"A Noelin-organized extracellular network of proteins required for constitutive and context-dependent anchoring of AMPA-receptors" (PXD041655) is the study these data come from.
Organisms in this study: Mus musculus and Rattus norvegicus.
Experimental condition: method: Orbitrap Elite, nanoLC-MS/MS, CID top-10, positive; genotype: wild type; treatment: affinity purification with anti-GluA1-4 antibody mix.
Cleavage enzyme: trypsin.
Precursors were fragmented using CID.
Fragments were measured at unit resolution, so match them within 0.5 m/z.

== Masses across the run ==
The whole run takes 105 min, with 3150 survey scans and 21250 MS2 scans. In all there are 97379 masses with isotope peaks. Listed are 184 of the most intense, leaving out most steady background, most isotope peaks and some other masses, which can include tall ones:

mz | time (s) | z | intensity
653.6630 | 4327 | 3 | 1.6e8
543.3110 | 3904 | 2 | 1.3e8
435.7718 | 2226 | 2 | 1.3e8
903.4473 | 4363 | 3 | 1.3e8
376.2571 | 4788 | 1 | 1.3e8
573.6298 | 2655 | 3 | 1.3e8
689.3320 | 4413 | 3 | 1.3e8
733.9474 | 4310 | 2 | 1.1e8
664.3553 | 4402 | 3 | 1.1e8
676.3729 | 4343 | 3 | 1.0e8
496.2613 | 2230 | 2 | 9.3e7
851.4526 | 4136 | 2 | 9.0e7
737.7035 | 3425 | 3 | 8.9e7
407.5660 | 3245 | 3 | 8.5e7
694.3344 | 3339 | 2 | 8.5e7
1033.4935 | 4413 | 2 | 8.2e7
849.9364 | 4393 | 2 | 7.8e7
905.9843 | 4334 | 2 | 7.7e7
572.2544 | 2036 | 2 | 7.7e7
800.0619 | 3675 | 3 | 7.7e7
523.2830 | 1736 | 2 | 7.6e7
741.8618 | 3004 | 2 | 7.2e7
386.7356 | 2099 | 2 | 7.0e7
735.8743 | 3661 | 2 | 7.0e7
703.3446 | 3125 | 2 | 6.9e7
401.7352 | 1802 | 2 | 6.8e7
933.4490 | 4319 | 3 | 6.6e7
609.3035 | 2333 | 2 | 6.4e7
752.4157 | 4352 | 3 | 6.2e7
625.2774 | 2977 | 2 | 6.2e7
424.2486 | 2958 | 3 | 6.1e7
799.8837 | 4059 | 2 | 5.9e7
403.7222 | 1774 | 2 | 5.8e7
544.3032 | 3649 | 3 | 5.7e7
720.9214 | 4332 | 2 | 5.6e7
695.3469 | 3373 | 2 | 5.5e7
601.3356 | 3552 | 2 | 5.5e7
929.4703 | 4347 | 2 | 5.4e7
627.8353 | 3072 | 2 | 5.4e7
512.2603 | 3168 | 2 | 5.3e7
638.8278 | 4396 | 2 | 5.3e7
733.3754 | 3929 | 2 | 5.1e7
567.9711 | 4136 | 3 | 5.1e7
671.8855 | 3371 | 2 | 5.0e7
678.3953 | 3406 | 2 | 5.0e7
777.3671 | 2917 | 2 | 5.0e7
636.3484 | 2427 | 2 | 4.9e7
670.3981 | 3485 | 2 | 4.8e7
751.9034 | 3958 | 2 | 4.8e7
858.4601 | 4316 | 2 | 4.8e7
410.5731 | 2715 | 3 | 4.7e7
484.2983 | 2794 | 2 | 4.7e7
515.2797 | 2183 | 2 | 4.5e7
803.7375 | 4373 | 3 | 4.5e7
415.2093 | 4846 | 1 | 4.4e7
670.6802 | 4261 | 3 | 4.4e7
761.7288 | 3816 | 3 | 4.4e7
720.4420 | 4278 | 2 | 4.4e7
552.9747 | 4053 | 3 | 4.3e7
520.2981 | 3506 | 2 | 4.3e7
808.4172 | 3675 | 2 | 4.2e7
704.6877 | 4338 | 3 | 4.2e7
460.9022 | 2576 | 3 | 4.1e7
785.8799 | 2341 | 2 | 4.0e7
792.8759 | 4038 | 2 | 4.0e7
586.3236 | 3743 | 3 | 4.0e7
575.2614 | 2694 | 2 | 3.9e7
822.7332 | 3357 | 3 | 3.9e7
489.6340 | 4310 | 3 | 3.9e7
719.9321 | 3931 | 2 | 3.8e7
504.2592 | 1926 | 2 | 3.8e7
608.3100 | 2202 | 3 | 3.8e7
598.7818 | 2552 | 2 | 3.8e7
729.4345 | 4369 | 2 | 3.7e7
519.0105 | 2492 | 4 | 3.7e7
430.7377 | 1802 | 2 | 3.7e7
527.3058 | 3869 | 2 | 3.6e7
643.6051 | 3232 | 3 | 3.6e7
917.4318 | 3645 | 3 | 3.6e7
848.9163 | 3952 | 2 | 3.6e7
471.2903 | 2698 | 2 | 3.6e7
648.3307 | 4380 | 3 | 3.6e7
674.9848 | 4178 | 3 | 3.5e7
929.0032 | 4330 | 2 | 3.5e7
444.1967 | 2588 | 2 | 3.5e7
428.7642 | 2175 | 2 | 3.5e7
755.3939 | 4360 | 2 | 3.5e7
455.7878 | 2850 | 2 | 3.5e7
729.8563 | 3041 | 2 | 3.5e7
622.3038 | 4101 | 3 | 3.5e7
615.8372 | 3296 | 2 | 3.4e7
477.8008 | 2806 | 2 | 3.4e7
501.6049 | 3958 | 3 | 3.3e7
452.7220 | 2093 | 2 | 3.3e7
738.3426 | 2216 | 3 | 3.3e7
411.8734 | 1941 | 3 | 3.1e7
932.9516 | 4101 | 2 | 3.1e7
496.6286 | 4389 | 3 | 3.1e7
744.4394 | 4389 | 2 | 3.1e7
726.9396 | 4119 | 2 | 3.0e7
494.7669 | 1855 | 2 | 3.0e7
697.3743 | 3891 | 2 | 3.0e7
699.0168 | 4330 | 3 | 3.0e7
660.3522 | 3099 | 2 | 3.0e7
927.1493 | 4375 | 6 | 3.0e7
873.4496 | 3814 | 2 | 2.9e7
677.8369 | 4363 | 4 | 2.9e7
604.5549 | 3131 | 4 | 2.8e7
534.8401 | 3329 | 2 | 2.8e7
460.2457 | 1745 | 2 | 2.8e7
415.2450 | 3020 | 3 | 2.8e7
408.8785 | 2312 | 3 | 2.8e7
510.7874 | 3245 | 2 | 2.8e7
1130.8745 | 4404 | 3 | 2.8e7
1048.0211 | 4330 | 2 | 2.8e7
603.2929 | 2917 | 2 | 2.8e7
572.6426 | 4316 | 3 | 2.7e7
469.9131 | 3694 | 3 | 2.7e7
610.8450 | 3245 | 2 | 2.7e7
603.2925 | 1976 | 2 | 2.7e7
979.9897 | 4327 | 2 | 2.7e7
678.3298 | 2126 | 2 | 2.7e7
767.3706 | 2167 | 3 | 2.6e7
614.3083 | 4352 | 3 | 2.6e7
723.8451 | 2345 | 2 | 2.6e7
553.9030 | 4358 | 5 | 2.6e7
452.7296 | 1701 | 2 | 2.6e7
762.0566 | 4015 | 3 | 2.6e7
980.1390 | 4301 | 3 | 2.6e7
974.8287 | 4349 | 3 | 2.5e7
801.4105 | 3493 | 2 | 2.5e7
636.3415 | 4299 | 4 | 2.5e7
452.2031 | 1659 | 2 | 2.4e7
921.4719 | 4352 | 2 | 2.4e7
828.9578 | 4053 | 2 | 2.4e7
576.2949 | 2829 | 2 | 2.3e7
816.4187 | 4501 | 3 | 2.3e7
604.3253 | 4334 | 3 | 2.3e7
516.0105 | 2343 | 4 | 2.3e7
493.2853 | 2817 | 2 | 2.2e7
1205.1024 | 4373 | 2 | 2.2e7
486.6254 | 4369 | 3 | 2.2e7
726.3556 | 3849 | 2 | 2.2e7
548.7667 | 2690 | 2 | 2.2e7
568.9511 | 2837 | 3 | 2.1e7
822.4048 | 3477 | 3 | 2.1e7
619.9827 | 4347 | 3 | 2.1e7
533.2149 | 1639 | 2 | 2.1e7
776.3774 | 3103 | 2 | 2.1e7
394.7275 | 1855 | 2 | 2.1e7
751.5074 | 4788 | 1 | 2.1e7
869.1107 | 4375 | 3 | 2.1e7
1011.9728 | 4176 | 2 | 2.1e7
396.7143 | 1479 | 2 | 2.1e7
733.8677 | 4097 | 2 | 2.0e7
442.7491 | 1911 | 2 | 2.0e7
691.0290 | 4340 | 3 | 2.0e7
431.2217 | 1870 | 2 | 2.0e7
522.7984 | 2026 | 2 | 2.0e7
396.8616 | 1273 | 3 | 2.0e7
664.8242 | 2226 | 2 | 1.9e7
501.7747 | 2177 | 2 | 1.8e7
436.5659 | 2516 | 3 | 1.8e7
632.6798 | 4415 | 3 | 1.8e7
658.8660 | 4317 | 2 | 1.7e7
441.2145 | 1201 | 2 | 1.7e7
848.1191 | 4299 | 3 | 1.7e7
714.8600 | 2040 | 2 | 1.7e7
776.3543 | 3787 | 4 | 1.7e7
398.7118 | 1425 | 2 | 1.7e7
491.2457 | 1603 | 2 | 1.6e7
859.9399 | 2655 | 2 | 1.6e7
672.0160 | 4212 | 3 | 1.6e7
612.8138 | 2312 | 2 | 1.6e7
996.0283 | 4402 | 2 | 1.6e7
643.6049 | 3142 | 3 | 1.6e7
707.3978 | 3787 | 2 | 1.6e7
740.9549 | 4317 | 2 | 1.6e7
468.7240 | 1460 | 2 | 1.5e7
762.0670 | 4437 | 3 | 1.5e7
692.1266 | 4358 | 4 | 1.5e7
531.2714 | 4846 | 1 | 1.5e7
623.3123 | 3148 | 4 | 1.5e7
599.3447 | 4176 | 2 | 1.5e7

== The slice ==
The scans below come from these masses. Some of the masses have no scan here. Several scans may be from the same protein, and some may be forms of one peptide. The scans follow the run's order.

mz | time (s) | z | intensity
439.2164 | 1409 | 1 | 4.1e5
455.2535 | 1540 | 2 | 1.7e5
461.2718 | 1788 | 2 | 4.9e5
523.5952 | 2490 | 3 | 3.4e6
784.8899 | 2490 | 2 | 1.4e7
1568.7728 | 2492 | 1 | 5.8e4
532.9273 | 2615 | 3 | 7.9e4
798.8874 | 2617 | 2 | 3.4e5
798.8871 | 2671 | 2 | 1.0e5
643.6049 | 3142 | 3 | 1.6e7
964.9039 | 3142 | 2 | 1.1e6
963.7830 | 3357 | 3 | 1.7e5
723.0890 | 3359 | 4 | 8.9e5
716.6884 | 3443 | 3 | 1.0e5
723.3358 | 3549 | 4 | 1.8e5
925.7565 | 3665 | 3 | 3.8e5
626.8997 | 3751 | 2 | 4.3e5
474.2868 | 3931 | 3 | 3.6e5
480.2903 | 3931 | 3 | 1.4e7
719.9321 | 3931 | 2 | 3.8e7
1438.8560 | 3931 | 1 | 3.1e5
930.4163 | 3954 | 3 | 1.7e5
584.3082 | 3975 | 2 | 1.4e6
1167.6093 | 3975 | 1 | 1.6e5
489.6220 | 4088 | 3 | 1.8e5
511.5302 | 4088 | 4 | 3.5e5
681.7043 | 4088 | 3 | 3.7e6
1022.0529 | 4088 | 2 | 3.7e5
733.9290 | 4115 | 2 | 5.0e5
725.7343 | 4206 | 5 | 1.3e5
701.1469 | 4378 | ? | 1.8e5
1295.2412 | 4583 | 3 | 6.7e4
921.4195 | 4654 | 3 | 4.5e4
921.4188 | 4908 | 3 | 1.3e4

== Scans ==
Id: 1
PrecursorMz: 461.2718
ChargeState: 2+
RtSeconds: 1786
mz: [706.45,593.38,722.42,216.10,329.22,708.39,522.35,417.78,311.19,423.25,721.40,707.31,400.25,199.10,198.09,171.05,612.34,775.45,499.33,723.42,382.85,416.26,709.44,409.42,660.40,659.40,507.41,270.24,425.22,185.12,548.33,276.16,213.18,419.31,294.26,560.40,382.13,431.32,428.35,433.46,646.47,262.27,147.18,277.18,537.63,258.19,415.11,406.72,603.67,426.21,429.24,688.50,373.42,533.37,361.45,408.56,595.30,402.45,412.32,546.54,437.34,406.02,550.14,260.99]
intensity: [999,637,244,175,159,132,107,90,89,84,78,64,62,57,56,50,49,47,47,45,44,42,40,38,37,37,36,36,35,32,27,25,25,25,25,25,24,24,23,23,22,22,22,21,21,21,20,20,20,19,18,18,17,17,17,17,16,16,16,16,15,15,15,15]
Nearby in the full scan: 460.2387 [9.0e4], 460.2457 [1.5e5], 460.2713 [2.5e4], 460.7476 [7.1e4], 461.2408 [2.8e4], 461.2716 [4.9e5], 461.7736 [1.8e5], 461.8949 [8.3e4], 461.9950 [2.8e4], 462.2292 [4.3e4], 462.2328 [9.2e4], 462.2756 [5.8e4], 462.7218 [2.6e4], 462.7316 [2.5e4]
Annotation: 147.18 (y1); 276.16 (y2); 423.25 (y3); 522.35 (y4); 593.38 (y5); 706.45 (y6); 417.78 (y7++); 216.10 (b2); 329.22 (b3); 400.25 (b4); 499.33 (b5); 646.47 (b6); 775.45 (b7); 258.19 (y2-H2O); 198.09 (b2-H2O); 199.10 (b2-NH3); 311.19 (b3-H2O); 707.31 (y6 M+1)
ID: SKIAVFEK
Estimated probability: 99%

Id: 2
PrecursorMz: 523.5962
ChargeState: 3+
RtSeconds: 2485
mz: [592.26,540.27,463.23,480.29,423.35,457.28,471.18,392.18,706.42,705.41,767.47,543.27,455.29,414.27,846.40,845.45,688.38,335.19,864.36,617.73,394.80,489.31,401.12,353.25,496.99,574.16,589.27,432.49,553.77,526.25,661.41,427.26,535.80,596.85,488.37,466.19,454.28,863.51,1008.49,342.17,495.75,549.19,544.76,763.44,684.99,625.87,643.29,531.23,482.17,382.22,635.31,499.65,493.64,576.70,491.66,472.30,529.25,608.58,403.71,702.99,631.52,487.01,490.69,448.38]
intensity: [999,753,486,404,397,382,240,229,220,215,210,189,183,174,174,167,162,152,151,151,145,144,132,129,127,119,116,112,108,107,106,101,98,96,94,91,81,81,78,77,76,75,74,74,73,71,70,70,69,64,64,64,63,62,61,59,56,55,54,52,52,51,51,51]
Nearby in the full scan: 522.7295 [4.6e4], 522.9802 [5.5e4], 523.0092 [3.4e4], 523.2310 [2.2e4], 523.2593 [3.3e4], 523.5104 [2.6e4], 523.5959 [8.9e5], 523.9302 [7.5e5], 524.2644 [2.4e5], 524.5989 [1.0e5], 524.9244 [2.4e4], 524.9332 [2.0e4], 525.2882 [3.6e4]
Annotation: 335.19 (y3); 392.18 (y4); 463.23 (y5); 592.26 (y6); 705.41 (y7); 353.25 (y7++); 403.71 (y8++); 863.51 (y9); 549.19 (y11++); 543.27 (b5); 706.42 (b6); 763.44 (b7); 382.22 (b7++); 864.36 (b8); 489.31 (b9++); 553.77 (b10++); 589.27 (b11++); 617.73 (b12++); 394.80 (y8-H2O++); 845.45 (y9-H2O); 1008.49 (y10-H2O); 540.27 (y11-H2O++); 596.85 (y12-H2O++); 342.17 (b3-NH3); 454.28 (b4-H2O); 526.25 (b5-NH3); 480.29 (b9-H2O++); 544.76 (b10-H2O++); 661.41 (b13++ or y13-H2O++); 688.38 (y7-NH3 or b6-H2O); 846.40 (b8-H2O or y9-NH3)
ID: QTEIAYGTLEAGSTK
Estimated probability: 99%

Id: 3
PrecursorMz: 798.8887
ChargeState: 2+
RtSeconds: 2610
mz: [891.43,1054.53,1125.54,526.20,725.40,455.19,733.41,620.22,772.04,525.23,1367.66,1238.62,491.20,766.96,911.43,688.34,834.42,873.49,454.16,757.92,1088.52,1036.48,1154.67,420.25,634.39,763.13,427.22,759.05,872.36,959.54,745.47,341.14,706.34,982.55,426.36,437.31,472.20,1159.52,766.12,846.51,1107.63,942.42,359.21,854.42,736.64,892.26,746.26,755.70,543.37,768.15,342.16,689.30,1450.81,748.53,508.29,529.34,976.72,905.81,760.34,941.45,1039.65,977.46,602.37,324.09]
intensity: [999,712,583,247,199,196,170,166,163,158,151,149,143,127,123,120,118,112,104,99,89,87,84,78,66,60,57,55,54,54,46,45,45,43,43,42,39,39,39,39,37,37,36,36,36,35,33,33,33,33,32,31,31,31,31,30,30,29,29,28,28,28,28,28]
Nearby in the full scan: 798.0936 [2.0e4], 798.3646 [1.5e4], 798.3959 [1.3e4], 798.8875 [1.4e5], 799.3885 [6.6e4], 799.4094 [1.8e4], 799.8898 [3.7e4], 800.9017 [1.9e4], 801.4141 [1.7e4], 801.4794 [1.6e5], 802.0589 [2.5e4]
Relative to scan 2, this peptide measures about 28.00 Da heavier. The peaks in common include scan 2's b5 and b6. Moved by the same mass: scan 2's y4 to 420.25, y5 to 491.20, y6 to 620.22, y7 to 733.41, y9 to 891.43.
Annotation: 420.25 (y4); 491.20 (y5); 620.22 (y6); 733.41 (y7); 834.42 (y8); 891.43 (y9); 1054.53 (y10); 1125.54 (y11); 1238.62 (y12); 1367.66 (y13); 359.21 (b3); 472.20 (b4); 543.37 (b5); 706.34 (b6); 977.46 (b9); 602.37 (y6-H2O); 873.49 (y9-H2O); 1036.48 (y10-H2O); 1107.63 (y11-H2O); 341.14 (b3-H2O); 454.16 (b4-H2O); 455.19 (b4-NH3); 525.23 (b5-H2O); 526.20 (b5-NH3); 688.34 (b6-H2O); 745.47 (b7-H2O); 846.51 (b8-H2O); 959.54 (b9-H2O); 1088.52 (b10-H2O); 1159.52 (b11-H2O); 892.26 (y9 M+1)
ID: QTEIAYGTLEAGS(+27.99)TK
Estimated probability: 60%
Other possibilities: QTEIAYGTLEAGST(+27.99)K - 30%
Same sequence; the site is what is uncertain.

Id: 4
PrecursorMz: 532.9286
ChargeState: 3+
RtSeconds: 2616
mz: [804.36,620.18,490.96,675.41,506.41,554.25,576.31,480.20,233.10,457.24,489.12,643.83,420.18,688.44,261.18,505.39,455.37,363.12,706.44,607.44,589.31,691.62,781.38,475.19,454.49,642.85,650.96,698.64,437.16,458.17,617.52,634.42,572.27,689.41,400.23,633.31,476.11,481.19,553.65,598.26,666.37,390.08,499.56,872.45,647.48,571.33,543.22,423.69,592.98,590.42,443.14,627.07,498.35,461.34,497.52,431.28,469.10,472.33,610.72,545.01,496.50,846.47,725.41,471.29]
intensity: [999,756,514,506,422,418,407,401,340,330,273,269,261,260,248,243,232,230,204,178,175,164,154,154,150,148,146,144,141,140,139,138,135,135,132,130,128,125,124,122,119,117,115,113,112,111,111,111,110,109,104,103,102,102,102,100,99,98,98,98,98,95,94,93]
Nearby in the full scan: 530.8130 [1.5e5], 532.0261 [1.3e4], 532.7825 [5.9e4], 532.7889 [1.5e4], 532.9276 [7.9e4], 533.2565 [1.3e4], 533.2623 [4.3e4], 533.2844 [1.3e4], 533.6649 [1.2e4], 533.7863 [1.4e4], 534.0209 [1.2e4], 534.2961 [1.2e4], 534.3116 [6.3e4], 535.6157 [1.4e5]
Against scan 2, this peptide measures about 28.00 Da heavier. Shared peaks include that scan's b5, b6, b9++ and b11++. Shifted by that mass: that scan's y3 to 363.12, y4 to 420.18, y5 to 490.96, y6 to 620.18.
Annotation: 363.12 (y3); 420.18 (y4); 490.96 (y5); 620.18 (y6); 472.33 (b4); 543.22 (b5); 706.44 (b6); 489.12 (b9++); 589.31 (b11++); 675.41 (b13++); 480.20 (b9-H2O++); 554.25 (b10++ or y11-H2O++)
ID: QTEIAYGTLEAGS(+27.99)TK
Estimated probability: 75%
Other possibilities: QTEIAYGTLEAGST(+27.99)K - 15%
Same sequence; the site is what is uncertain.

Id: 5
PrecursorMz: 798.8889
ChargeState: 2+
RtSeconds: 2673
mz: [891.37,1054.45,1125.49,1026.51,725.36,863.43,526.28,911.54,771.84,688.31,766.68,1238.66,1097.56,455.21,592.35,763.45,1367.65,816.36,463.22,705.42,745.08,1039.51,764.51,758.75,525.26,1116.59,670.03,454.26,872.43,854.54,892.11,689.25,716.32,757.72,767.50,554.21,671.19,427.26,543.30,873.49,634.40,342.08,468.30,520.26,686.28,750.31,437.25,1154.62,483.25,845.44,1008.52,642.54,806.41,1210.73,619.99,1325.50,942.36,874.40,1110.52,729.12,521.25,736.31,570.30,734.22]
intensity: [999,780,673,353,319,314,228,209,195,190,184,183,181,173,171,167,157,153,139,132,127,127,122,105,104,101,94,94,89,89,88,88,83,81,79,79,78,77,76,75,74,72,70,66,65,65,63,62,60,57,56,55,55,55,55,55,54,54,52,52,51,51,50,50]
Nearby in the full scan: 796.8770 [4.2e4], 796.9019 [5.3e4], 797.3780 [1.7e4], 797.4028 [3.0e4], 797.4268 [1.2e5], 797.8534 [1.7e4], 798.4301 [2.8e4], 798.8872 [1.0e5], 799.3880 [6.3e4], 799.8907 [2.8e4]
Compared with scan 2, the neutral mass is about 28.00 Da heavier. The peaks in common include scan 2's b5, b7, y5, y6 and y7. Moved by the same mass: that scan's y9 to 891.37.
Annotation: 463.22 (y5); 592.35 (y6); 705.42 (y7); 891.37 (y9); 1054.45 (y10); 1125.49 (y11); 1238.66 (y12); 619.99 (y12++); 1367.65 (y13); 543.30 (b5); 763.45 (b7); 816.36 (y8-H2O); 554.21 (y11-H2O++); 342.08 (b3-NH3); 454.26 (b4-H2O); 455.21 (b4-NH3); 525.26 (b5-H2O); 526.28 (b5-NH3); 1116.59 (b10-H2O); 688.31 (b6-H2O or y7-NH3)
ID: QTEIAYGT(+27.99)LEAGSTK
Estimated probability: 85%

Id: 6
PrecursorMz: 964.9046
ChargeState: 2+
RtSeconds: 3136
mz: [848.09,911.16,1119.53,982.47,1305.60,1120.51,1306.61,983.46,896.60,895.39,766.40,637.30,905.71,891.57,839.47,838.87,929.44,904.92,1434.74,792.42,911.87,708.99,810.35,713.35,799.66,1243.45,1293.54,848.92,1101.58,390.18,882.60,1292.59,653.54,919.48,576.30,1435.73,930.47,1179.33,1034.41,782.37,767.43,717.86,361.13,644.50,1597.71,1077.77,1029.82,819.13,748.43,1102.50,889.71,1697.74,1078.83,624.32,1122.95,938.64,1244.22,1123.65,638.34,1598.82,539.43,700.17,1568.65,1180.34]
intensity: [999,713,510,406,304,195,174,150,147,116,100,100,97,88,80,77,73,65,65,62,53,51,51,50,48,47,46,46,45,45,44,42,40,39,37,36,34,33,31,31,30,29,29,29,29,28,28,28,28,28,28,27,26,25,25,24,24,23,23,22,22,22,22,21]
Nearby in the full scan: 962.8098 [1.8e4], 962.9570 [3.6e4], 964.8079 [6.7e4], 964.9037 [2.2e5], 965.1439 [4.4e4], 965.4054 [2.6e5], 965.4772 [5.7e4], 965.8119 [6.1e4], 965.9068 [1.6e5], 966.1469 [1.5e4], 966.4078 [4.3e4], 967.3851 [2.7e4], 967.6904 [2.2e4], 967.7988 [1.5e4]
Annotation: 361.13 (y3); 637.30 (y5); 766.40 (y6); 895.39 (y7); 982.47 (y8); 1119.53 (y9); 1305.60 (y10); 1434.74 (y11); 717.86 (y11++); 1597.71 (y12); 848.09 (y13++); 891.57 (y14++); 624.32 (b5); 810.35 (b6); 1034.41 (b8); 1292.59 (b10); 1568.65 (b12); 1697.74 (b13); 748.43 (y6-H2O); 1101.58 (y9-H2O); 792.42 (b6-H2O); 929.44 (b7-H2O); 782.37 (a6); 919.48 (a7); 638.34 (y5 M+1); 767.43 (y6 M+1); 930.47 (b7-H2O M+1); 983.46 (y8 M+1); 1120.51 (y9 M+1); 1306.61 (y10 M+1); 1435.73 (y11 M+1); 1598.82 (y12 M+1)
ID: FSPYEWHSEEFEEGR
Estimated probability: 99%

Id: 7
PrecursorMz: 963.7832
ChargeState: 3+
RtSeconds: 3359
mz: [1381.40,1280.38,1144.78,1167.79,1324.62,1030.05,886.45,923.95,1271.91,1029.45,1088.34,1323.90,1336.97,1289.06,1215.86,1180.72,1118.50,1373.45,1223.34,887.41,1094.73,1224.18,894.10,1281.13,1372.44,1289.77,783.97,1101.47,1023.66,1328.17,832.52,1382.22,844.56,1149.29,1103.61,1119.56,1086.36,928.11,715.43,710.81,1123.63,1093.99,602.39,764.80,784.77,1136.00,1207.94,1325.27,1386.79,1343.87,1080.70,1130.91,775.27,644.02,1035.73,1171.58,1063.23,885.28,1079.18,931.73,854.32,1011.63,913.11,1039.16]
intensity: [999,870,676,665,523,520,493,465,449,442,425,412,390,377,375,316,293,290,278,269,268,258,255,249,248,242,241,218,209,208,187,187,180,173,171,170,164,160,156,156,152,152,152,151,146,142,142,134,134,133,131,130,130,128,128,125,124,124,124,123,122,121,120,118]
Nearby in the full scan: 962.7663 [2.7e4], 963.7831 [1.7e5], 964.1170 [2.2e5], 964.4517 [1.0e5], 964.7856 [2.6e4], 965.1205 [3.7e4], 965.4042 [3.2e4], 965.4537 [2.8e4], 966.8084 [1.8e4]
Annotation: 602.39 (y6); 715.43 (y7); 844.56 (y8); 1103.61 (y10); 886.45 (y15++); 1029.45 (y18++); 1093.99 (y19++); 1167.79 (y20++); 1289.06 (y22++); 1381.40 (y24++); 832.52 (b7); 1118.50 (b10); 783.97 (b13++); 894.10 (b15++); 1023.66 (b17++); 1088.34 (b18++); 1144.78 (b19++); 1215.86 (b21++); 1280.38 (b22++); 1336.97 (b23++); 1101.47 (b10-NH3); 1323.90 (y23++ or y12); 1372.44 (b24++ or y24-H2O++); 1119.56 (b10 M+1)
ID: KNANQFEGNDRYEGYC(+57.02)VELAAEIAK
Estimated probability: 99%

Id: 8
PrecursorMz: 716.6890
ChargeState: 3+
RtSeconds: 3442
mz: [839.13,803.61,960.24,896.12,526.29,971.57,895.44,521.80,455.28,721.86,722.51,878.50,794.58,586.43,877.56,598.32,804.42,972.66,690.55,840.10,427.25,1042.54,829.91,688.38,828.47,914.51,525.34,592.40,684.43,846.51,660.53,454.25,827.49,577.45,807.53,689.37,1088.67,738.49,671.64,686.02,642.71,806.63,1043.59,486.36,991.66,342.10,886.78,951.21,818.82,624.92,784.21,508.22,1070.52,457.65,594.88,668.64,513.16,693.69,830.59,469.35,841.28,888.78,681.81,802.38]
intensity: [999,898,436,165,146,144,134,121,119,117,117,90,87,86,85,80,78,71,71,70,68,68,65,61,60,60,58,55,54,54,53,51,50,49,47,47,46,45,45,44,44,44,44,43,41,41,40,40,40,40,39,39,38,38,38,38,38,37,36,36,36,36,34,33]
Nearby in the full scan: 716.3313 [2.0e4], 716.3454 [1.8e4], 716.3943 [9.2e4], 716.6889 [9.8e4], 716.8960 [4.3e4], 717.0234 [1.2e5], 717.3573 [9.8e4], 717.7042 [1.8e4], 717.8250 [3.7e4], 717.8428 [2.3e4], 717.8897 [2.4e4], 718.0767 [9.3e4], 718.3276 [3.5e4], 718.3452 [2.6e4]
Compared with scan 2, the neutral mass is about 579.28 Da heavier. Shifted by that mass, divided by the ion's charge: scan 2's y3 to 914.51 (y7 here), y4 to 971.57 (y8 here), y5 to 1042.54 (y9 here), y11++ to 839.13 (y15++ here).
Annotation: 469.35 (y3); 598.32 (y4); 827.49 (y6); 914.51 (y7); 971.57 (y8); 1042.54 (y9); 521.80 (y9++); 586.43 (y10++); 721.86 (y13++); 803.61 (y14++); 839.13 (y15++); 895.44 (y16++); 960.24 (y17++); 794.58 (y14-H2O++); 454.25 (b4-H2O); 455.28 (b4-NH3); 526.29 (b5-NH3); 688.38 (b6-H2O); 972.66 (y8 M+1); 1043.59 (y9 M+1)
ID: QTEIAYGTLEAGSTKEFFR
Estimated probability: 99%

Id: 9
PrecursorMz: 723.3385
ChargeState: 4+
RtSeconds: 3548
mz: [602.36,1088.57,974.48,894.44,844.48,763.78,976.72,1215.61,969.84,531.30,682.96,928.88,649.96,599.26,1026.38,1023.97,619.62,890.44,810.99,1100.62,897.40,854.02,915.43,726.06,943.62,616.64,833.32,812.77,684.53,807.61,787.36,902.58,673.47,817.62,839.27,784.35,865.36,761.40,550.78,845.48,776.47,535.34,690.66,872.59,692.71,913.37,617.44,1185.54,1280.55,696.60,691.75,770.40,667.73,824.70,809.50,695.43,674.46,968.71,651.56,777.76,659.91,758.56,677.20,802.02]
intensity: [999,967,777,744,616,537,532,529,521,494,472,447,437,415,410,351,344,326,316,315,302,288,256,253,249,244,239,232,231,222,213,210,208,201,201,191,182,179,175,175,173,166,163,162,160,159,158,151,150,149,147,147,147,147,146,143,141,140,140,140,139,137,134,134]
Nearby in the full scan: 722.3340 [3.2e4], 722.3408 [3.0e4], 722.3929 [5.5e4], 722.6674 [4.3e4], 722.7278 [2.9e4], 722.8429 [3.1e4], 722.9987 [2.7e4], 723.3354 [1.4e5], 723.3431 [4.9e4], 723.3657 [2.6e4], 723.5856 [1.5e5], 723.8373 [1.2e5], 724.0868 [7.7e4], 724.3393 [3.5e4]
Annotation: 531.30 (y5); 602.36 (y6); 844.48 (y8); 943.62 (y9); 833.32 (b7); 890.44 (b8); 784.35 (b13++); 812.77 (b14++); 894.44 (b15++); 974.48 (b16++); 649.96 (b16+++); 1023.97 (b17++); 1088.57 (b18++); 763.78 (b19+++); 1280.55 (b22++); 845.48 (y8 M+1)
ID: KN(+0.98)ANQFEGNDRYEGYC(+57.02)VELAAEIAK
Estimated probability: 40%
Other possibilities: KNAN(+0.98)QFEGNDRYEGYC(+57.02)VELAAEIAK - 35%; KNANQ(+0.98)FEGNDRYEGYC(+57.02)VELAAEIAK - 15%
Same sequence; the site is what is uncertain.

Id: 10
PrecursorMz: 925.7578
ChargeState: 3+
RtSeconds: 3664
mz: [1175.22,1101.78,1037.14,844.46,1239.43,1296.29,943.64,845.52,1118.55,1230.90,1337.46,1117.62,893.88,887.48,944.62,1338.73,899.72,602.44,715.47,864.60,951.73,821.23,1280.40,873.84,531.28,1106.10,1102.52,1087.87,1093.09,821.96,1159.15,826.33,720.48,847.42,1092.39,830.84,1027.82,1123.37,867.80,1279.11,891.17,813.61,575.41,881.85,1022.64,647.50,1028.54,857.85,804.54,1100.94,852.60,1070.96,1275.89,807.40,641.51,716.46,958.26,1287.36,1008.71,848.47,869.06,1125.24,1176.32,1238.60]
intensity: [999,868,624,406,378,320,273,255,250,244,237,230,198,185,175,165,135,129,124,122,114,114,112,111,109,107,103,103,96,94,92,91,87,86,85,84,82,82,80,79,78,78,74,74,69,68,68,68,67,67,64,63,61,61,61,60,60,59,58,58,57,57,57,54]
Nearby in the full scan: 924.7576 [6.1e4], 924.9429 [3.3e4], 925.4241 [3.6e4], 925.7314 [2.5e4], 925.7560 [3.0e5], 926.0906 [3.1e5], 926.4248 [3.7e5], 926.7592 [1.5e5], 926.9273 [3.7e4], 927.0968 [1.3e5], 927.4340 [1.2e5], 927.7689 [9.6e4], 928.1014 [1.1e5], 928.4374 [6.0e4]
Compared with scan 7, the neutral mass is about 114.08 Da lighter. Recurring here: scan 7's y6, y7 and y8. Moved by the same mass, divided by the ion's charge: that scan's b19++ to 1087.87 (b18++ here).
Annotation: 531.28 (y5); 602.44 (y6); 715.47 (y7); 844.46 (y8); 943.64 (y9); 1117.62 (y10); 893.88 (y15++); 1100.94 (y19++); 1238.60 (y21++); 575.41 (b5); 1087.87 (b18++); 1123.37 (b19++); 847.42 (a8); 826.33 (y21+++ or y8-H2O); 716.46 (y7 M+1); 845.52 (y8 M+1); 944.62 (y9 M+1)
ID: NANQFEGNDRYEGYC(+71.04)VELAAEIAK
Estimated probability: 90%

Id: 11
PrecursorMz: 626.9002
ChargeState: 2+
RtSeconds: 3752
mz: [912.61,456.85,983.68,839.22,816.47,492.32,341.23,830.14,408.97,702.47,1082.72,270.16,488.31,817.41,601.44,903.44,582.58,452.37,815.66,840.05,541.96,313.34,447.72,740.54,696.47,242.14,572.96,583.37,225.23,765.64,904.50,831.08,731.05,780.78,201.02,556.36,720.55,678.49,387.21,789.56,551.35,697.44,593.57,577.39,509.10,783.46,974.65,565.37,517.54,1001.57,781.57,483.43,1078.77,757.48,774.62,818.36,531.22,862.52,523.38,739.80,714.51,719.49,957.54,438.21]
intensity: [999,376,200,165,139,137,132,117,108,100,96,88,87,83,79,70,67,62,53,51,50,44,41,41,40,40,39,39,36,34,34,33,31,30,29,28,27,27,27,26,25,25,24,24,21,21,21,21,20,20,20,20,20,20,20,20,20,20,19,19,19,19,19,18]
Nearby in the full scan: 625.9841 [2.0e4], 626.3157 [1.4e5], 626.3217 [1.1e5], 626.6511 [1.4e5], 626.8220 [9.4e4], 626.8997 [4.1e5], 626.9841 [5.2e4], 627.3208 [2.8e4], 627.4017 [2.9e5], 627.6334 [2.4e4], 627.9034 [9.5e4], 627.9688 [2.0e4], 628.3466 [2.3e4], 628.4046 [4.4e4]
Annotation: 387.21 (y3); 488.31 (y4); 601.44 (y5); 702.47 (y6); 815.66 (y7); 912.61 (y8); 456.85 (y8++); 983.68 (y9); 492.32 (y9++); 1082.72 (y10); 541.96 (y10++); 577.39 (y11++); 270.16 (b3); 341.23 (b4); 551.35 (b6); 765.64 (b8); 1078.77 (b11); 242.14 (a3); 313.34 (a4)
ID: VAVAPLTITLVR
Estimated probability: 99%

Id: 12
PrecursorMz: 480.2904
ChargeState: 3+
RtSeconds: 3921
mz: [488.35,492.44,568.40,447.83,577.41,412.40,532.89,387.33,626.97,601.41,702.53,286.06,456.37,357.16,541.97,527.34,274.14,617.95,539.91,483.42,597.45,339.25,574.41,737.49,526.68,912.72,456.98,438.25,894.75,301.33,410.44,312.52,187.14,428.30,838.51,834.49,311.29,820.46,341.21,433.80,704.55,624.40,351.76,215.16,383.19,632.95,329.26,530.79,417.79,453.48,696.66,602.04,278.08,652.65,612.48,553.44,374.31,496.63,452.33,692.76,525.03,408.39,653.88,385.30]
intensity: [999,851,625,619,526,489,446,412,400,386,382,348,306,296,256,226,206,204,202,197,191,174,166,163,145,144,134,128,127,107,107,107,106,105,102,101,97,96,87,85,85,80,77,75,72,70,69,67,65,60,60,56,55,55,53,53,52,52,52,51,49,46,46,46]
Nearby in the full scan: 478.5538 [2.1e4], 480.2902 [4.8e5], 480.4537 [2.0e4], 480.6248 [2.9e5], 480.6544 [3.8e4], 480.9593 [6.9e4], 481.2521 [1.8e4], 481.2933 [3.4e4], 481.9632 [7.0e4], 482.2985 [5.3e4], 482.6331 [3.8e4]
Against scan 11, the neutral mass is about 186.06 Da heavier. The peaks in common include scan 11's y4, y5, y6, y8, y8++, y9++, y10++ and y11++. Moved by the same mass: that scan's b3 to 456.37 (b5 here), b4 to 527.34 (b6 here), b6 to 737.49 (b8 here).
Annotation: 274.14 (y2); 387.33 (y3); 488.35 (y4); 601.41 (y5); 301.33 (y5++); 702.53 (y6); 351.76 (y6++); 408.39 (y7++); 912.72 (y8); 456.98 (y8++); 492.44 (y9++); 541.97 (y10++); 577.41 (y11++); 626.97 (y12++); 187.14 (b2); 286.06 (b3); 357.16 (b4); 456.37 (b5); 527.34 (b6); 624.40 (b7); 737.49 (b8); 838.51 (b9); 632.95 (b13++); 483.42 (y9-H2O++); 617.95 (y12-H2O++); 339.25 (b4-H2O); 438.25 (b5-H2O); 820.46 (b9-H2O); 574.41 (b12-H2O++); 329.26 (a4); 428.30 (a5)
ID: ADVAVAPLTITLVR
Estimated probability: 99%

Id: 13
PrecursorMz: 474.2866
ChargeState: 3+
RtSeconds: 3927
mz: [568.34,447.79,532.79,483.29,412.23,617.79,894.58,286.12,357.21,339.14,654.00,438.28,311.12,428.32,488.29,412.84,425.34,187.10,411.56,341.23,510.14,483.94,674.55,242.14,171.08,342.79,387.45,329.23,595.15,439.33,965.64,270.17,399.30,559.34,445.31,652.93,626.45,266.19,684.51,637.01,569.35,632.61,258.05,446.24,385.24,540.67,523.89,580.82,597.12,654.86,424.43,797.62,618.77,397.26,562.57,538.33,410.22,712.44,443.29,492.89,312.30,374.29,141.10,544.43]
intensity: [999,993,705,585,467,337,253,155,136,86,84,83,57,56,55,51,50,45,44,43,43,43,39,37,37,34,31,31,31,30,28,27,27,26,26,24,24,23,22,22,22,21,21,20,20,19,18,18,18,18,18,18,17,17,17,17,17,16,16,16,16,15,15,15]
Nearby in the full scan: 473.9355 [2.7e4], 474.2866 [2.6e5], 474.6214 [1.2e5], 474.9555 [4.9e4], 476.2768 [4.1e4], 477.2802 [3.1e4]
Relative to scan 12, this peptide measures about 18.01 Da lighter. Recurring here: that scan's b2, b3, b4 and y4. Moved by the same mass, divided by the ion's charge: scan 12's y6 to 684.51, y6++ to 342.79, y7++ to 399.30, y8 to 894.58, y8++ to 447.79.
Annotation: 488.29 (y4); 684.51 (y6); 342.79 (y6++); 399.30 (y7++); 894.58 (y8); 447.79 (y8++); 965.64 (y9); 483.29 (y9++); 532.79 (y10++); 568.34 (y11++); 617.79 (y12++); 187.10 (b2); 286.12 (b3); 357.21 (b4); 339.14 (b4-H2O); 438.28 (b5-H2O); 329.23 (a4); 439.33 (b5-H2O M+1)
ID: ADVAVAPLT(-18.01)ITLVR
Estimated probability: 80%

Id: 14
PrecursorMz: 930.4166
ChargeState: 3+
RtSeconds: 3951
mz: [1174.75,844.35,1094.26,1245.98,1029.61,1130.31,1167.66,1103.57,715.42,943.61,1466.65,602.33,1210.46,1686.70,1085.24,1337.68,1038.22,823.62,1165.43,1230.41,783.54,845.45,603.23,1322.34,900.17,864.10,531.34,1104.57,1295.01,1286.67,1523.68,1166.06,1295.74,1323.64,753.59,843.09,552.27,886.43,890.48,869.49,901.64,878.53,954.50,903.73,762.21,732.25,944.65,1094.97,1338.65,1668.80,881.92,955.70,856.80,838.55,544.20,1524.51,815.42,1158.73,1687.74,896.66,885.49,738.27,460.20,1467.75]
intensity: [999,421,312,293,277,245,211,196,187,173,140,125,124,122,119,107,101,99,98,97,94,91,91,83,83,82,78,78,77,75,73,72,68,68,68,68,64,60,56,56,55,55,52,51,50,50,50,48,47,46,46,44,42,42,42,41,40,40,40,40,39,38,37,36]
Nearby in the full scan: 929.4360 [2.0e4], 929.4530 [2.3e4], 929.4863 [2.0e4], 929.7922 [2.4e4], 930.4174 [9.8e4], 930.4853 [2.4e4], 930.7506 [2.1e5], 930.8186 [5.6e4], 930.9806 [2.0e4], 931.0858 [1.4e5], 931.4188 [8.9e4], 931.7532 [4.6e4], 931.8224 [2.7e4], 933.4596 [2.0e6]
Compared with scan 10, the neutral mass is about 13.98 Da heavier. Shared peaks include scan 10's y5, y6, y7 and y9. Moved by the same mass, divided by the ion's charge: that scan's b19++ to 1130.31.
Annotation: 460.20 (y4); 531.34 (y5); 602.33 (y6); 715.42 (y7); 943.61 (y9); 1103.57 (y10); 552.27 (y10++); 1323.64 (y12); 1029.61 (y18++); 1167.66 (y20++); 732.25 (b6); 1337.68 (b11); 1466.65 (b12); 1523.68 (b13); 1686.70 (b14); 1038.22 (b17++); 1130.31 (b19++); 1165.43 (b20++); 1230.41 (b21++); 1286.67 (b22++); 1322.34 (b23++); 1158.73 (y20-H2O++); 1094.26 (y19++ or b18++); 944.65 (y9 M+1); 1104.57 (y10 M+1); 1338.65 (b11 M+1); 1467.75 (b12 M+1); 1524.51 (b13 M+1); 1687.74 (b14 M+1)
ID: (+27.99)-NANQFEGNDRYEGYC(+57.02)VELAAEIAK
Estimated probability: 80%

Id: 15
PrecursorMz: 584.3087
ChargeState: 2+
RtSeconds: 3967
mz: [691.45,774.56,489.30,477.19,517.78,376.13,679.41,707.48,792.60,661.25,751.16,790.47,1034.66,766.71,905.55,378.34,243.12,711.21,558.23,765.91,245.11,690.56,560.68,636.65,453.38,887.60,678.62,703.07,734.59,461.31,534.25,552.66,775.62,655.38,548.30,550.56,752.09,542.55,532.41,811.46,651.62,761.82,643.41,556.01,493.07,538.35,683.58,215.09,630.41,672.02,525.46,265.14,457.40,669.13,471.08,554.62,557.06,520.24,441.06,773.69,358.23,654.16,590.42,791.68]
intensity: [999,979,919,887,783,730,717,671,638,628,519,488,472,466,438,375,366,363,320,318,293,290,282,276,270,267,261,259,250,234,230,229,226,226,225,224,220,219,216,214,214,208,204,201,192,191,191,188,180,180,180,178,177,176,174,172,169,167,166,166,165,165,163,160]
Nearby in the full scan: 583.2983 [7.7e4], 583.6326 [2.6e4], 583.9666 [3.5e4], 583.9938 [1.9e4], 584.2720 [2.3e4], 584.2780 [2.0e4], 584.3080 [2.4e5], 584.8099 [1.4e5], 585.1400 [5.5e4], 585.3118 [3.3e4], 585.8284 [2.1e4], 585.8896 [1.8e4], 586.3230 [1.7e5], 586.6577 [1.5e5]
Annotation: 376.13 (y3); 489.30 (y4); 590.42 (y5); 691.45 (y6); 790.47 (y7); 265.14 (b2); 378.34 (b3); 477.19 (b4); 679.41 (b6); 792.60 (b7); 905.55 (b8); 1034.66 (b9); 245.11 (y2-H2O); 358.23 (y3-H2O); 774.56 (b7-H2O); 887.60 (b8-H2O); 775.62 (b7-H2O M+1)
ID: TYIVTTILED
Estimated probability: 99%

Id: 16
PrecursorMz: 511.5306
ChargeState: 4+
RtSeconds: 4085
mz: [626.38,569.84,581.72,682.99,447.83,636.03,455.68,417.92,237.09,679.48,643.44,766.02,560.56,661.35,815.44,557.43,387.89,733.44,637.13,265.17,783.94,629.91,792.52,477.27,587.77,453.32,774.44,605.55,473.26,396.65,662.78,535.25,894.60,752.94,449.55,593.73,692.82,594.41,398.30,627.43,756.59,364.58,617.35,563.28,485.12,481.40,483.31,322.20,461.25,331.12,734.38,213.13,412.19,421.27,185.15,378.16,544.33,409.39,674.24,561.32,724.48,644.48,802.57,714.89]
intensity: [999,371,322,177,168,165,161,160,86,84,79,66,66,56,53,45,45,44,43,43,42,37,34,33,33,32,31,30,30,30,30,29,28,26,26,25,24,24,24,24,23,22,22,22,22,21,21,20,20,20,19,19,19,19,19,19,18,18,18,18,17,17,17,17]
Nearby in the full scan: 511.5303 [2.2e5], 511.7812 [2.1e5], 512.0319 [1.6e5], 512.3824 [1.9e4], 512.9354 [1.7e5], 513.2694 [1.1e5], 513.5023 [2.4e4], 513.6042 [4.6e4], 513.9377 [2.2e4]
Against scan 15, this peptide measures about 875.49 Da heavier. Shared peaks include that scan's b2, b4, b6 and b7.
Annotation: 894.60 (y7); 447.83 (y7++); 569.84 (y9++); 626.38 (y10++); 417.92 (y10+++); 682.99 (y11++); 455.68 (y11+++); 733.44 (y12++); 783.94 (y13++); 265.17 (b2); 477.27 (b4); 679.48 (b6); 792.52 (b7); 453.32 (b8++); 661.35 (b6-H2O); 774.44 (b7-H2O); 237.09 (a2)
ID: TYIVTTILEDPYVM(+15.99)LKK
Estimated probability: 99%

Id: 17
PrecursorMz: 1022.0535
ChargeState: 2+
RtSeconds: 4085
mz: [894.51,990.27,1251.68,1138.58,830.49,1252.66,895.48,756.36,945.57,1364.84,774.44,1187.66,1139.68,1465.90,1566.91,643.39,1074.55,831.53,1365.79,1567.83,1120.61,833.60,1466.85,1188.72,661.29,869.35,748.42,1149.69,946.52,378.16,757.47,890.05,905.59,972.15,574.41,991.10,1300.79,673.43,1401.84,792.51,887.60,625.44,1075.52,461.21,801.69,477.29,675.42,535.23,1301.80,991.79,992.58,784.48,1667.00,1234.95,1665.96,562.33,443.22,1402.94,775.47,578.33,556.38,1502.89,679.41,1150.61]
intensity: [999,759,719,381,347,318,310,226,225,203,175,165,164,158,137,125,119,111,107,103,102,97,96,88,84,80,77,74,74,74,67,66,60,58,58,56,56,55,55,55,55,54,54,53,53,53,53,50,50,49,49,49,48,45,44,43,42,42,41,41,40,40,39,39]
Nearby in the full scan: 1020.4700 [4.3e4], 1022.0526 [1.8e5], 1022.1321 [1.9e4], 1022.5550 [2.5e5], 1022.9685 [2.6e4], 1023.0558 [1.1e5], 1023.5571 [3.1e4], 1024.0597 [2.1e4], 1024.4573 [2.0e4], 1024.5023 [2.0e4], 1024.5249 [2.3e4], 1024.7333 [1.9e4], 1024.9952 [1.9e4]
The same neutral mass as scan 16, in a different charge state and at about the same time. Shared peaks include scan 16's b4, b6, b7 and y7.
Annotation: 535.23 (y4); 894.51 (y7); 1138.58 (y9); 1251.68 (y10); 1364.84 (y11); 1465.90 (y12); 1566.91 (y13); 1665.96 (y14); 833.60 (y14++); 890.05 (y15++); 378.16 (b3); 477.29 (b4); 578.33 (b5); 679.41 (b6); 792.51 (b7); 905.59 (b8); 1149.69 (b10); 1120.61 (y9-H2O); 661.29 (b6-H2O); 774.44 (b7-H2O); 887.60 (b8-H2O); 775.47 (b7-H2O M+1); 895.48 (y7 M+1); 1139.68 (y9 M+1); 1150.61 (b10 M+1); 1252.66 (y10 M+1); 1365.79 (y11 M+1); 1466.85 (y12 M+1); 1567.83 (y13 M+1); 1667.00 (y14 M+1)
ID: TYIVTTILEDPYVM(+15.99)LKK
Estimated probability: 99%

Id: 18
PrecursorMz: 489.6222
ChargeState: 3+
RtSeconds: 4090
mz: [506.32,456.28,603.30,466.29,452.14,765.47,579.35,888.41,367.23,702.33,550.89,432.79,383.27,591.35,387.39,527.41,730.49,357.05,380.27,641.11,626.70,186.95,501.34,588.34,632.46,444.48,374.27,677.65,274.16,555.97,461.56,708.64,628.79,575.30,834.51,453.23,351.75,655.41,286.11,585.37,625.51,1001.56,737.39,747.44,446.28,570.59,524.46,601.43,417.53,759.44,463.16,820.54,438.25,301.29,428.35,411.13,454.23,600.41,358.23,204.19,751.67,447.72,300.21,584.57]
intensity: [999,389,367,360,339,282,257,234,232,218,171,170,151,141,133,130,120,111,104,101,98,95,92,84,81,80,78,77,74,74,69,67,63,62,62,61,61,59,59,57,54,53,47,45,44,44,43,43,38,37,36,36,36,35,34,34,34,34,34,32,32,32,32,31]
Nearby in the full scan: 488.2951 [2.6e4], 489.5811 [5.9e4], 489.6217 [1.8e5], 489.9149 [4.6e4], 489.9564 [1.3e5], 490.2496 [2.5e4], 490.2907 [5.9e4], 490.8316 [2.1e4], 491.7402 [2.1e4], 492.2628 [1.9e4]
Annotation: 274.16 (y2); 387.39 (y3); 601.43 (y5); 730.49 (y6); 506.32 (y9++); 555.97 (y10++); 591.35 (y11++); 641.11 (y12++); 186.95 (b2); 286.11 (b3); 357.05 (b4); 456.28 (b5); 527.41 (b6); 737.39 (b8); 438.25 (b5-H2O); 588.34 (b12-H2O++); 358.23 (b4 M+1)
ID: ADVAVAPLT(+27.99)ITLVR
Estimated probability: 35%

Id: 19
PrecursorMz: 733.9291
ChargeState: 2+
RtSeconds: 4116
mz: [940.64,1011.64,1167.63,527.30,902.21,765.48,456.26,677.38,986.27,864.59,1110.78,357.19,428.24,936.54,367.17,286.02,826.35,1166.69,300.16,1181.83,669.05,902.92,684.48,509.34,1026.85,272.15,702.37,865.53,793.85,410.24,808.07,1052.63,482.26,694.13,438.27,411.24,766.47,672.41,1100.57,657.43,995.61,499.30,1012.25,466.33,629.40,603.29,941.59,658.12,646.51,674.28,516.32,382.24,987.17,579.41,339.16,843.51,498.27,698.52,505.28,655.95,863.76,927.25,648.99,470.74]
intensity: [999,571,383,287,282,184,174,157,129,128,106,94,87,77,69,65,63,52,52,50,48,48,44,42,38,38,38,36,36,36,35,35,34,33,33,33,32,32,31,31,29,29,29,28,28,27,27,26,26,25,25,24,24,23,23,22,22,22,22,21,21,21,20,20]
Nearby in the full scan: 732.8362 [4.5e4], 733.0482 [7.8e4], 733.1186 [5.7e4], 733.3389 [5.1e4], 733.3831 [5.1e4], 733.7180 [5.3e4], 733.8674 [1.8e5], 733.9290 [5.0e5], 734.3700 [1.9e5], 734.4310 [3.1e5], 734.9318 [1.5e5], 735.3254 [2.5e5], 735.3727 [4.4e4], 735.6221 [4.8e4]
Relative to scan 12, this peptide measures about 27.99 Da heavier. Shared peaks include that scan's b4, b5 and b6. Shifted by that mass: that scan's y4 to 516.32, y5 to 629.40, y8 to 940.64.
Annotation: 516.32 (y4); 629.40 (y5); 843.51 (y7); 940.64 (y8); 1011.64 (y9); 1110.78 (y10); 1181.83 (y11); 357.19 (b4); 456.26 (b5); 527.30 (b6); 339.16 (b4-H2O); 438.27 (b5-H2O); 509.34 (b6-H2O); 428.24 (a5); 1052.63 (a11); 941.59 (y8 M+1)
ID: ADVAVAPLTIT(+27.99)LVR
Estimated probability: 65%

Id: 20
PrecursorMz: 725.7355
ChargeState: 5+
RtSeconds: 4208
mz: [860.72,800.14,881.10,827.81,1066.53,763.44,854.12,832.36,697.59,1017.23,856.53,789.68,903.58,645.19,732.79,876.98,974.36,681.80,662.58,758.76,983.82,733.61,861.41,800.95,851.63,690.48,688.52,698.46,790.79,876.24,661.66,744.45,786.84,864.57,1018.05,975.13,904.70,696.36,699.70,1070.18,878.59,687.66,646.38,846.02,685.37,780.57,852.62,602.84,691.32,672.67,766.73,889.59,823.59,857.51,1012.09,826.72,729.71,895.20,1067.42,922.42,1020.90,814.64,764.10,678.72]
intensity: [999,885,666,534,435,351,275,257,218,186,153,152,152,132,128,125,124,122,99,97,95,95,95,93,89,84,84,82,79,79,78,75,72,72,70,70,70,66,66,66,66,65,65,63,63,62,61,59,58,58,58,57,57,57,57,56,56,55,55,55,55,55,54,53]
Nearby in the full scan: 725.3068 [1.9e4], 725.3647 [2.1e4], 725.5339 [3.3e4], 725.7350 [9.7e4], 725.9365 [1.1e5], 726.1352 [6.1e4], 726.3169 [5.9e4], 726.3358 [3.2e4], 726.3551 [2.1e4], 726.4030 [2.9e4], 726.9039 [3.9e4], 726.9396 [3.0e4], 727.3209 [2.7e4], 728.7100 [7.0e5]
Annotation: 645.19 (y5); 744.45 (y6); 881.10 (y7); 697.59 (y12++); 789.68 (y14++); 854.12 (y15++); 903.58 (y16++); 983.82 (y17++); 1066.53 (y27+++); 974.36 (y25+++ or y17-H2O++); 646.38 (y5 M+1)
ID: NANQFEGNDRYEGYC(+57.02)VELAAEIAKHVGYSYR picked at isotope +1
Estimated probability: 95%

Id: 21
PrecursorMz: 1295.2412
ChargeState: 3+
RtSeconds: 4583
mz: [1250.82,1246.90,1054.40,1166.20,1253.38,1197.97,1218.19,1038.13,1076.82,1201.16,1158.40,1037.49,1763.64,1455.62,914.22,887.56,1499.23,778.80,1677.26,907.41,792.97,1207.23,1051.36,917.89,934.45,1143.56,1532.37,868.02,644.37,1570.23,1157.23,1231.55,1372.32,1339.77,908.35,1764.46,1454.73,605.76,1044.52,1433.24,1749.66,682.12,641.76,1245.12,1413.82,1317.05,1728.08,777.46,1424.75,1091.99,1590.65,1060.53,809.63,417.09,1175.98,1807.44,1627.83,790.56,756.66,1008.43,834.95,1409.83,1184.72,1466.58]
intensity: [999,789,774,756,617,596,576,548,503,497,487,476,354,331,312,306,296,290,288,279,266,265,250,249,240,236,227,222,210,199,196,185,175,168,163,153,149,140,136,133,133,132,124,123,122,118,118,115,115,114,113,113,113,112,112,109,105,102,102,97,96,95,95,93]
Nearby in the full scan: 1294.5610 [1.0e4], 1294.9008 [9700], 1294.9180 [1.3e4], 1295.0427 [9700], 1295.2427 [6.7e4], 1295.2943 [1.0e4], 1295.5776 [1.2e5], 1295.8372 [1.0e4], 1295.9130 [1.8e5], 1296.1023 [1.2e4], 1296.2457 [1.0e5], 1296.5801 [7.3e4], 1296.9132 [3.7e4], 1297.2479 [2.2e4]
Annotation: 1060.53 (y9); 1409.83 (y12); 1466.58 (y13); 790.56 (y14++); 907.41 (y16++); 1231.55 (y21++); 1253.38 (b11); 1763.64 (b31++)
ID: DQTTSDQSNEFGIFNSLWFSLGAFMQQGC(+57.02)DISPR
Estimated probability: 60%

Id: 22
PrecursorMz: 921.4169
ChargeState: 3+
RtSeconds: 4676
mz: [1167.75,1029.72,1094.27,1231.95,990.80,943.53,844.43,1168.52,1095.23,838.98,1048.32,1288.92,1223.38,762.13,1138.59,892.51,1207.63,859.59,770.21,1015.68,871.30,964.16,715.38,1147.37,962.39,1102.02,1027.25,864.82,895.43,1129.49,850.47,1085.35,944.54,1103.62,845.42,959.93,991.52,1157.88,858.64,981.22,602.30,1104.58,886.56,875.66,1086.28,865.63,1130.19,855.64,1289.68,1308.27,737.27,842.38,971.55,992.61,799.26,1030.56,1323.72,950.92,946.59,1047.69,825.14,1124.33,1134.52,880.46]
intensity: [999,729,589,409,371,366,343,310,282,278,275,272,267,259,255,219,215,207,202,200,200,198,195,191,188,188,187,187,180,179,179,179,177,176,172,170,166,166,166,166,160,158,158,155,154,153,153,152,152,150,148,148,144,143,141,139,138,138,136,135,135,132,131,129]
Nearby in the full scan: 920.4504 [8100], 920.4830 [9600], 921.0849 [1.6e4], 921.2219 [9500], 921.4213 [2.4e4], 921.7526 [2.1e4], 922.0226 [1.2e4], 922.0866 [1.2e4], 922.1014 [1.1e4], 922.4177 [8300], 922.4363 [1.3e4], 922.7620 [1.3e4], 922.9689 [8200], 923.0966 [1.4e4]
Annotation: 602.30 (y6); 715.38 (y7); 844.43 (y8); 943.53 (y9); 1103.62 (y10); 1323.72 (y12); 886.56 (y15++); 1029.72 (y18++); 1094.27 (y19++); 1167.75 (y20++); 1231.95 (y21++); 1147.37 (b10); 959.93 (b16++); 1129.49 (b10-H2O); 845.42 (y8 M+1); 944.54 (y9 M+1)
ID: NANQFEGN(+0.98)DRYEGYC(+57.02)VELAAEIAK
Estimated probability: 20%
Other possibilities: NANQFEGNDRYEGYC(+57.02)VELAAEIAK picked at isotope +1 - 20%; NANQ(+0.98)FEGNDRYEGYC(+57.02)VELAAEIAK - 20%; N(+0.98)ANQFEGNDRYEGYC(+57.02)VELAAEIAK - 15%

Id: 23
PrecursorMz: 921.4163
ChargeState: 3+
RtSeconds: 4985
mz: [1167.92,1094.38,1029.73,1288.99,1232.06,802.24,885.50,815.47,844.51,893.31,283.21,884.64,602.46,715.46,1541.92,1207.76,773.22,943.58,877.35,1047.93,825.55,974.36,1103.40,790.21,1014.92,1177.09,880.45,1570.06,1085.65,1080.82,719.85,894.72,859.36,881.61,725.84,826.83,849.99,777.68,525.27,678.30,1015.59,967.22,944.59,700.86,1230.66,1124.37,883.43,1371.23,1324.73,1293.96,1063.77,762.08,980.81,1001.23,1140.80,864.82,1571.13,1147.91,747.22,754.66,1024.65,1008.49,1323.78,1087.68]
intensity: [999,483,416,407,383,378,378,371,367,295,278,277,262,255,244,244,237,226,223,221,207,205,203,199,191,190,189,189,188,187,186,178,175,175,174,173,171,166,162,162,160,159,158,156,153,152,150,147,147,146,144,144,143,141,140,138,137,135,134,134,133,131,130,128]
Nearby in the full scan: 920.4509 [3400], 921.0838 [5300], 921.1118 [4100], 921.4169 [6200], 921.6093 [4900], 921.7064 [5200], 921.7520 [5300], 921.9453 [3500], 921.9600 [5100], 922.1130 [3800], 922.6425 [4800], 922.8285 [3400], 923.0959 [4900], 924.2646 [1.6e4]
Compared with scan 10, this peptide measures about 13.02 Da lighter. Recurring here: that scan's y6, y7, y8 and y9. Shifted by that mass, divided by the ion's charge: that scan's y19++ to 1094.38, y21++ to 1232.06.
Annotation: 602.46 (y6); 715.46 (y7); 844.51 (y8); 943.58 (y9); 1323.78 (y12); 1029.73 (y18++); 1094.38 (y19++); 1167.92 (y20++); 1232.06 (y21++); 1288.99 (y22++); 1324.73 (y23++); 1024.65 (b17++); 283.21 (b3-NH3); 859.36 (b8-NH3); 974.36 (b9-NH3); 1015.59 (b17-H2O++); 1207.76 (b21-H2O++); 1085.65 (y19-H2O++ or y10-H2O); 944.59 (y9 M+1)
ID: NANQFEGN(+0.98)DRYEGYC(+57.02)VELAAEIAK
Estimated probability: 50%
Other possibilities: NANQ(+0.98)FEGNDRYEGYC(+57.02)VELAAEIAK - 10%
Same sequence; the site is what is uncertain.

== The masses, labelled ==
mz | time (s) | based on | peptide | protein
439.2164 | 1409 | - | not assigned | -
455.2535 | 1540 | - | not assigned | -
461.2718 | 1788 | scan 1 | SKIAVFEK | Gria1
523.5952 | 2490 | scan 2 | QTEIAYGTLEAGSTK | Gria1
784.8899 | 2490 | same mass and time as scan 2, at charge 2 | QTEIAYGTLEAGSTK | Gria1
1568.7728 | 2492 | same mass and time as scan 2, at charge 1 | QTEIAYGTLEAGSTK | Gria1
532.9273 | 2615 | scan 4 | QTEIAYGTLEAGS(+27.99)TK (site uncertain) | Gria1
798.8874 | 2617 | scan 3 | QTEIAYGTLEAGS(+27.99)TK (site uncertain) | Gria1
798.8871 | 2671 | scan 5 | QTEIAYGT(+27.99)LEAGSTK | Gria1
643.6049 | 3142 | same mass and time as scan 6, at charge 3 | FSPYEWHSEEFEEGR | Gria1
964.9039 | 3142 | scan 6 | FSPYEWHSEEFEEGR | Gria1
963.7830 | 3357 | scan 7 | KNANQFEGNDRYEGYC(+57.02)VELAAEIAK | Gria1
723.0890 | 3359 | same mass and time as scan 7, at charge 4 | KNANQFEGNDRYEGYC(+57.02)VELAAEIAK | Gria1
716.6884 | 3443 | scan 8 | QTEIAYGTLEAGSTKEFFR | Gria1
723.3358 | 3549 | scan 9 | KN(+0.98)ANQFEGNDRYEGYC(+57.02)VELAAEIAK (site uncertain) | Gria1
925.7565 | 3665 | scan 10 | NANQFEGNDRYEGYC(+71.04)VELAAEIAK | Gria1
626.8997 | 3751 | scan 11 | VAVAPLTITLVR | Gria1
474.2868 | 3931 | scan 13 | ADVAVAPLT(-18.01)ITLVR (uncertain) | Gria1, if the peptide is right
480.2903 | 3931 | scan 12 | ADVAVAPLTITLVR | Gria1
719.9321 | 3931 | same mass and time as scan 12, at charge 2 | ADVAVAPLTITLVR | Gria1
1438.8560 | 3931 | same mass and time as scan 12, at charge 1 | ADVAVAPLTITLVR | Gria1
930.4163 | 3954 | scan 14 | (+27.99)-NANQFEGNDRYEGYC(+57.02)VELAAEIAK (uncertain) | Gria1, if the peptide is right
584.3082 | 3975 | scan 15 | TYIVTTILED | Gria1
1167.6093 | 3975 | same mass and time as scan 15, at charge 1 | TYIVTTILED | Gria1
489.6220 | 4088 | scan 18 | ADVAVAPLT(+27.99)ITLVR (only a guess) | Gria1, if the peptide is right
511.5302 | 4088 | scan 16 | TYIVTTILEDPYVM(+15.99)LKK | Gria1
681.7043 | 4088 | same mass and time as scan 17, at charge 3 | TYIVTTILEDPYVM(+15.99)LKK | Gria1
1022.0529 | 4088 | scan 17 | TYIVTTILEDPYVM(+15.99)LKK | Gria1
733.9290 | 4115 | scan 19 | ADVAVAPLTIT(+27.99)LVR (uncertain) | Gria1, if the peptide is right
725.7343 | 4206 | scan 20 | NANQFEGNDRYEGYC(+57.02)VELAAEIAKHVGYSYR picked at isotope +1 | Gria1
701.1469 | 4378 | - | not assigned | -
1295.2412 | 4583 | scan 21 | DQTTSDQSNEFGIFNSLWFSLGAFMQQGC(+57.02)DISPR (uncertain) | Gria1, if the peptide is right
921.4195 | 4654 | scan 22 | NANQFEGN(+0.98)DRYEGYC(+57.02)VELAAEIAK (only a guess) | Gria1, if the peptide is right
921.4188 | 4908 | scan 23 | NANQFEGN(+0.98)DRYEGYC(+57.02)VELAAEIAK (uncertain) | Gria1, if the peptide is right

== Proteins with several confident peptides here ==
- Scans 1, 2, 3, 4, 5, 6, 7, 8, 9, 10, 11, 12, 15, 16, 17 and 20: 11 peptides of Glutamate receptor 1 (Gria1, P23818). These scans cover residues 408-455, 486-499, 560-574, 656-674 and 676-683 of its 907 residues. Scans 13, 14, 18, 19, 21, 22 and 23 may belong here too.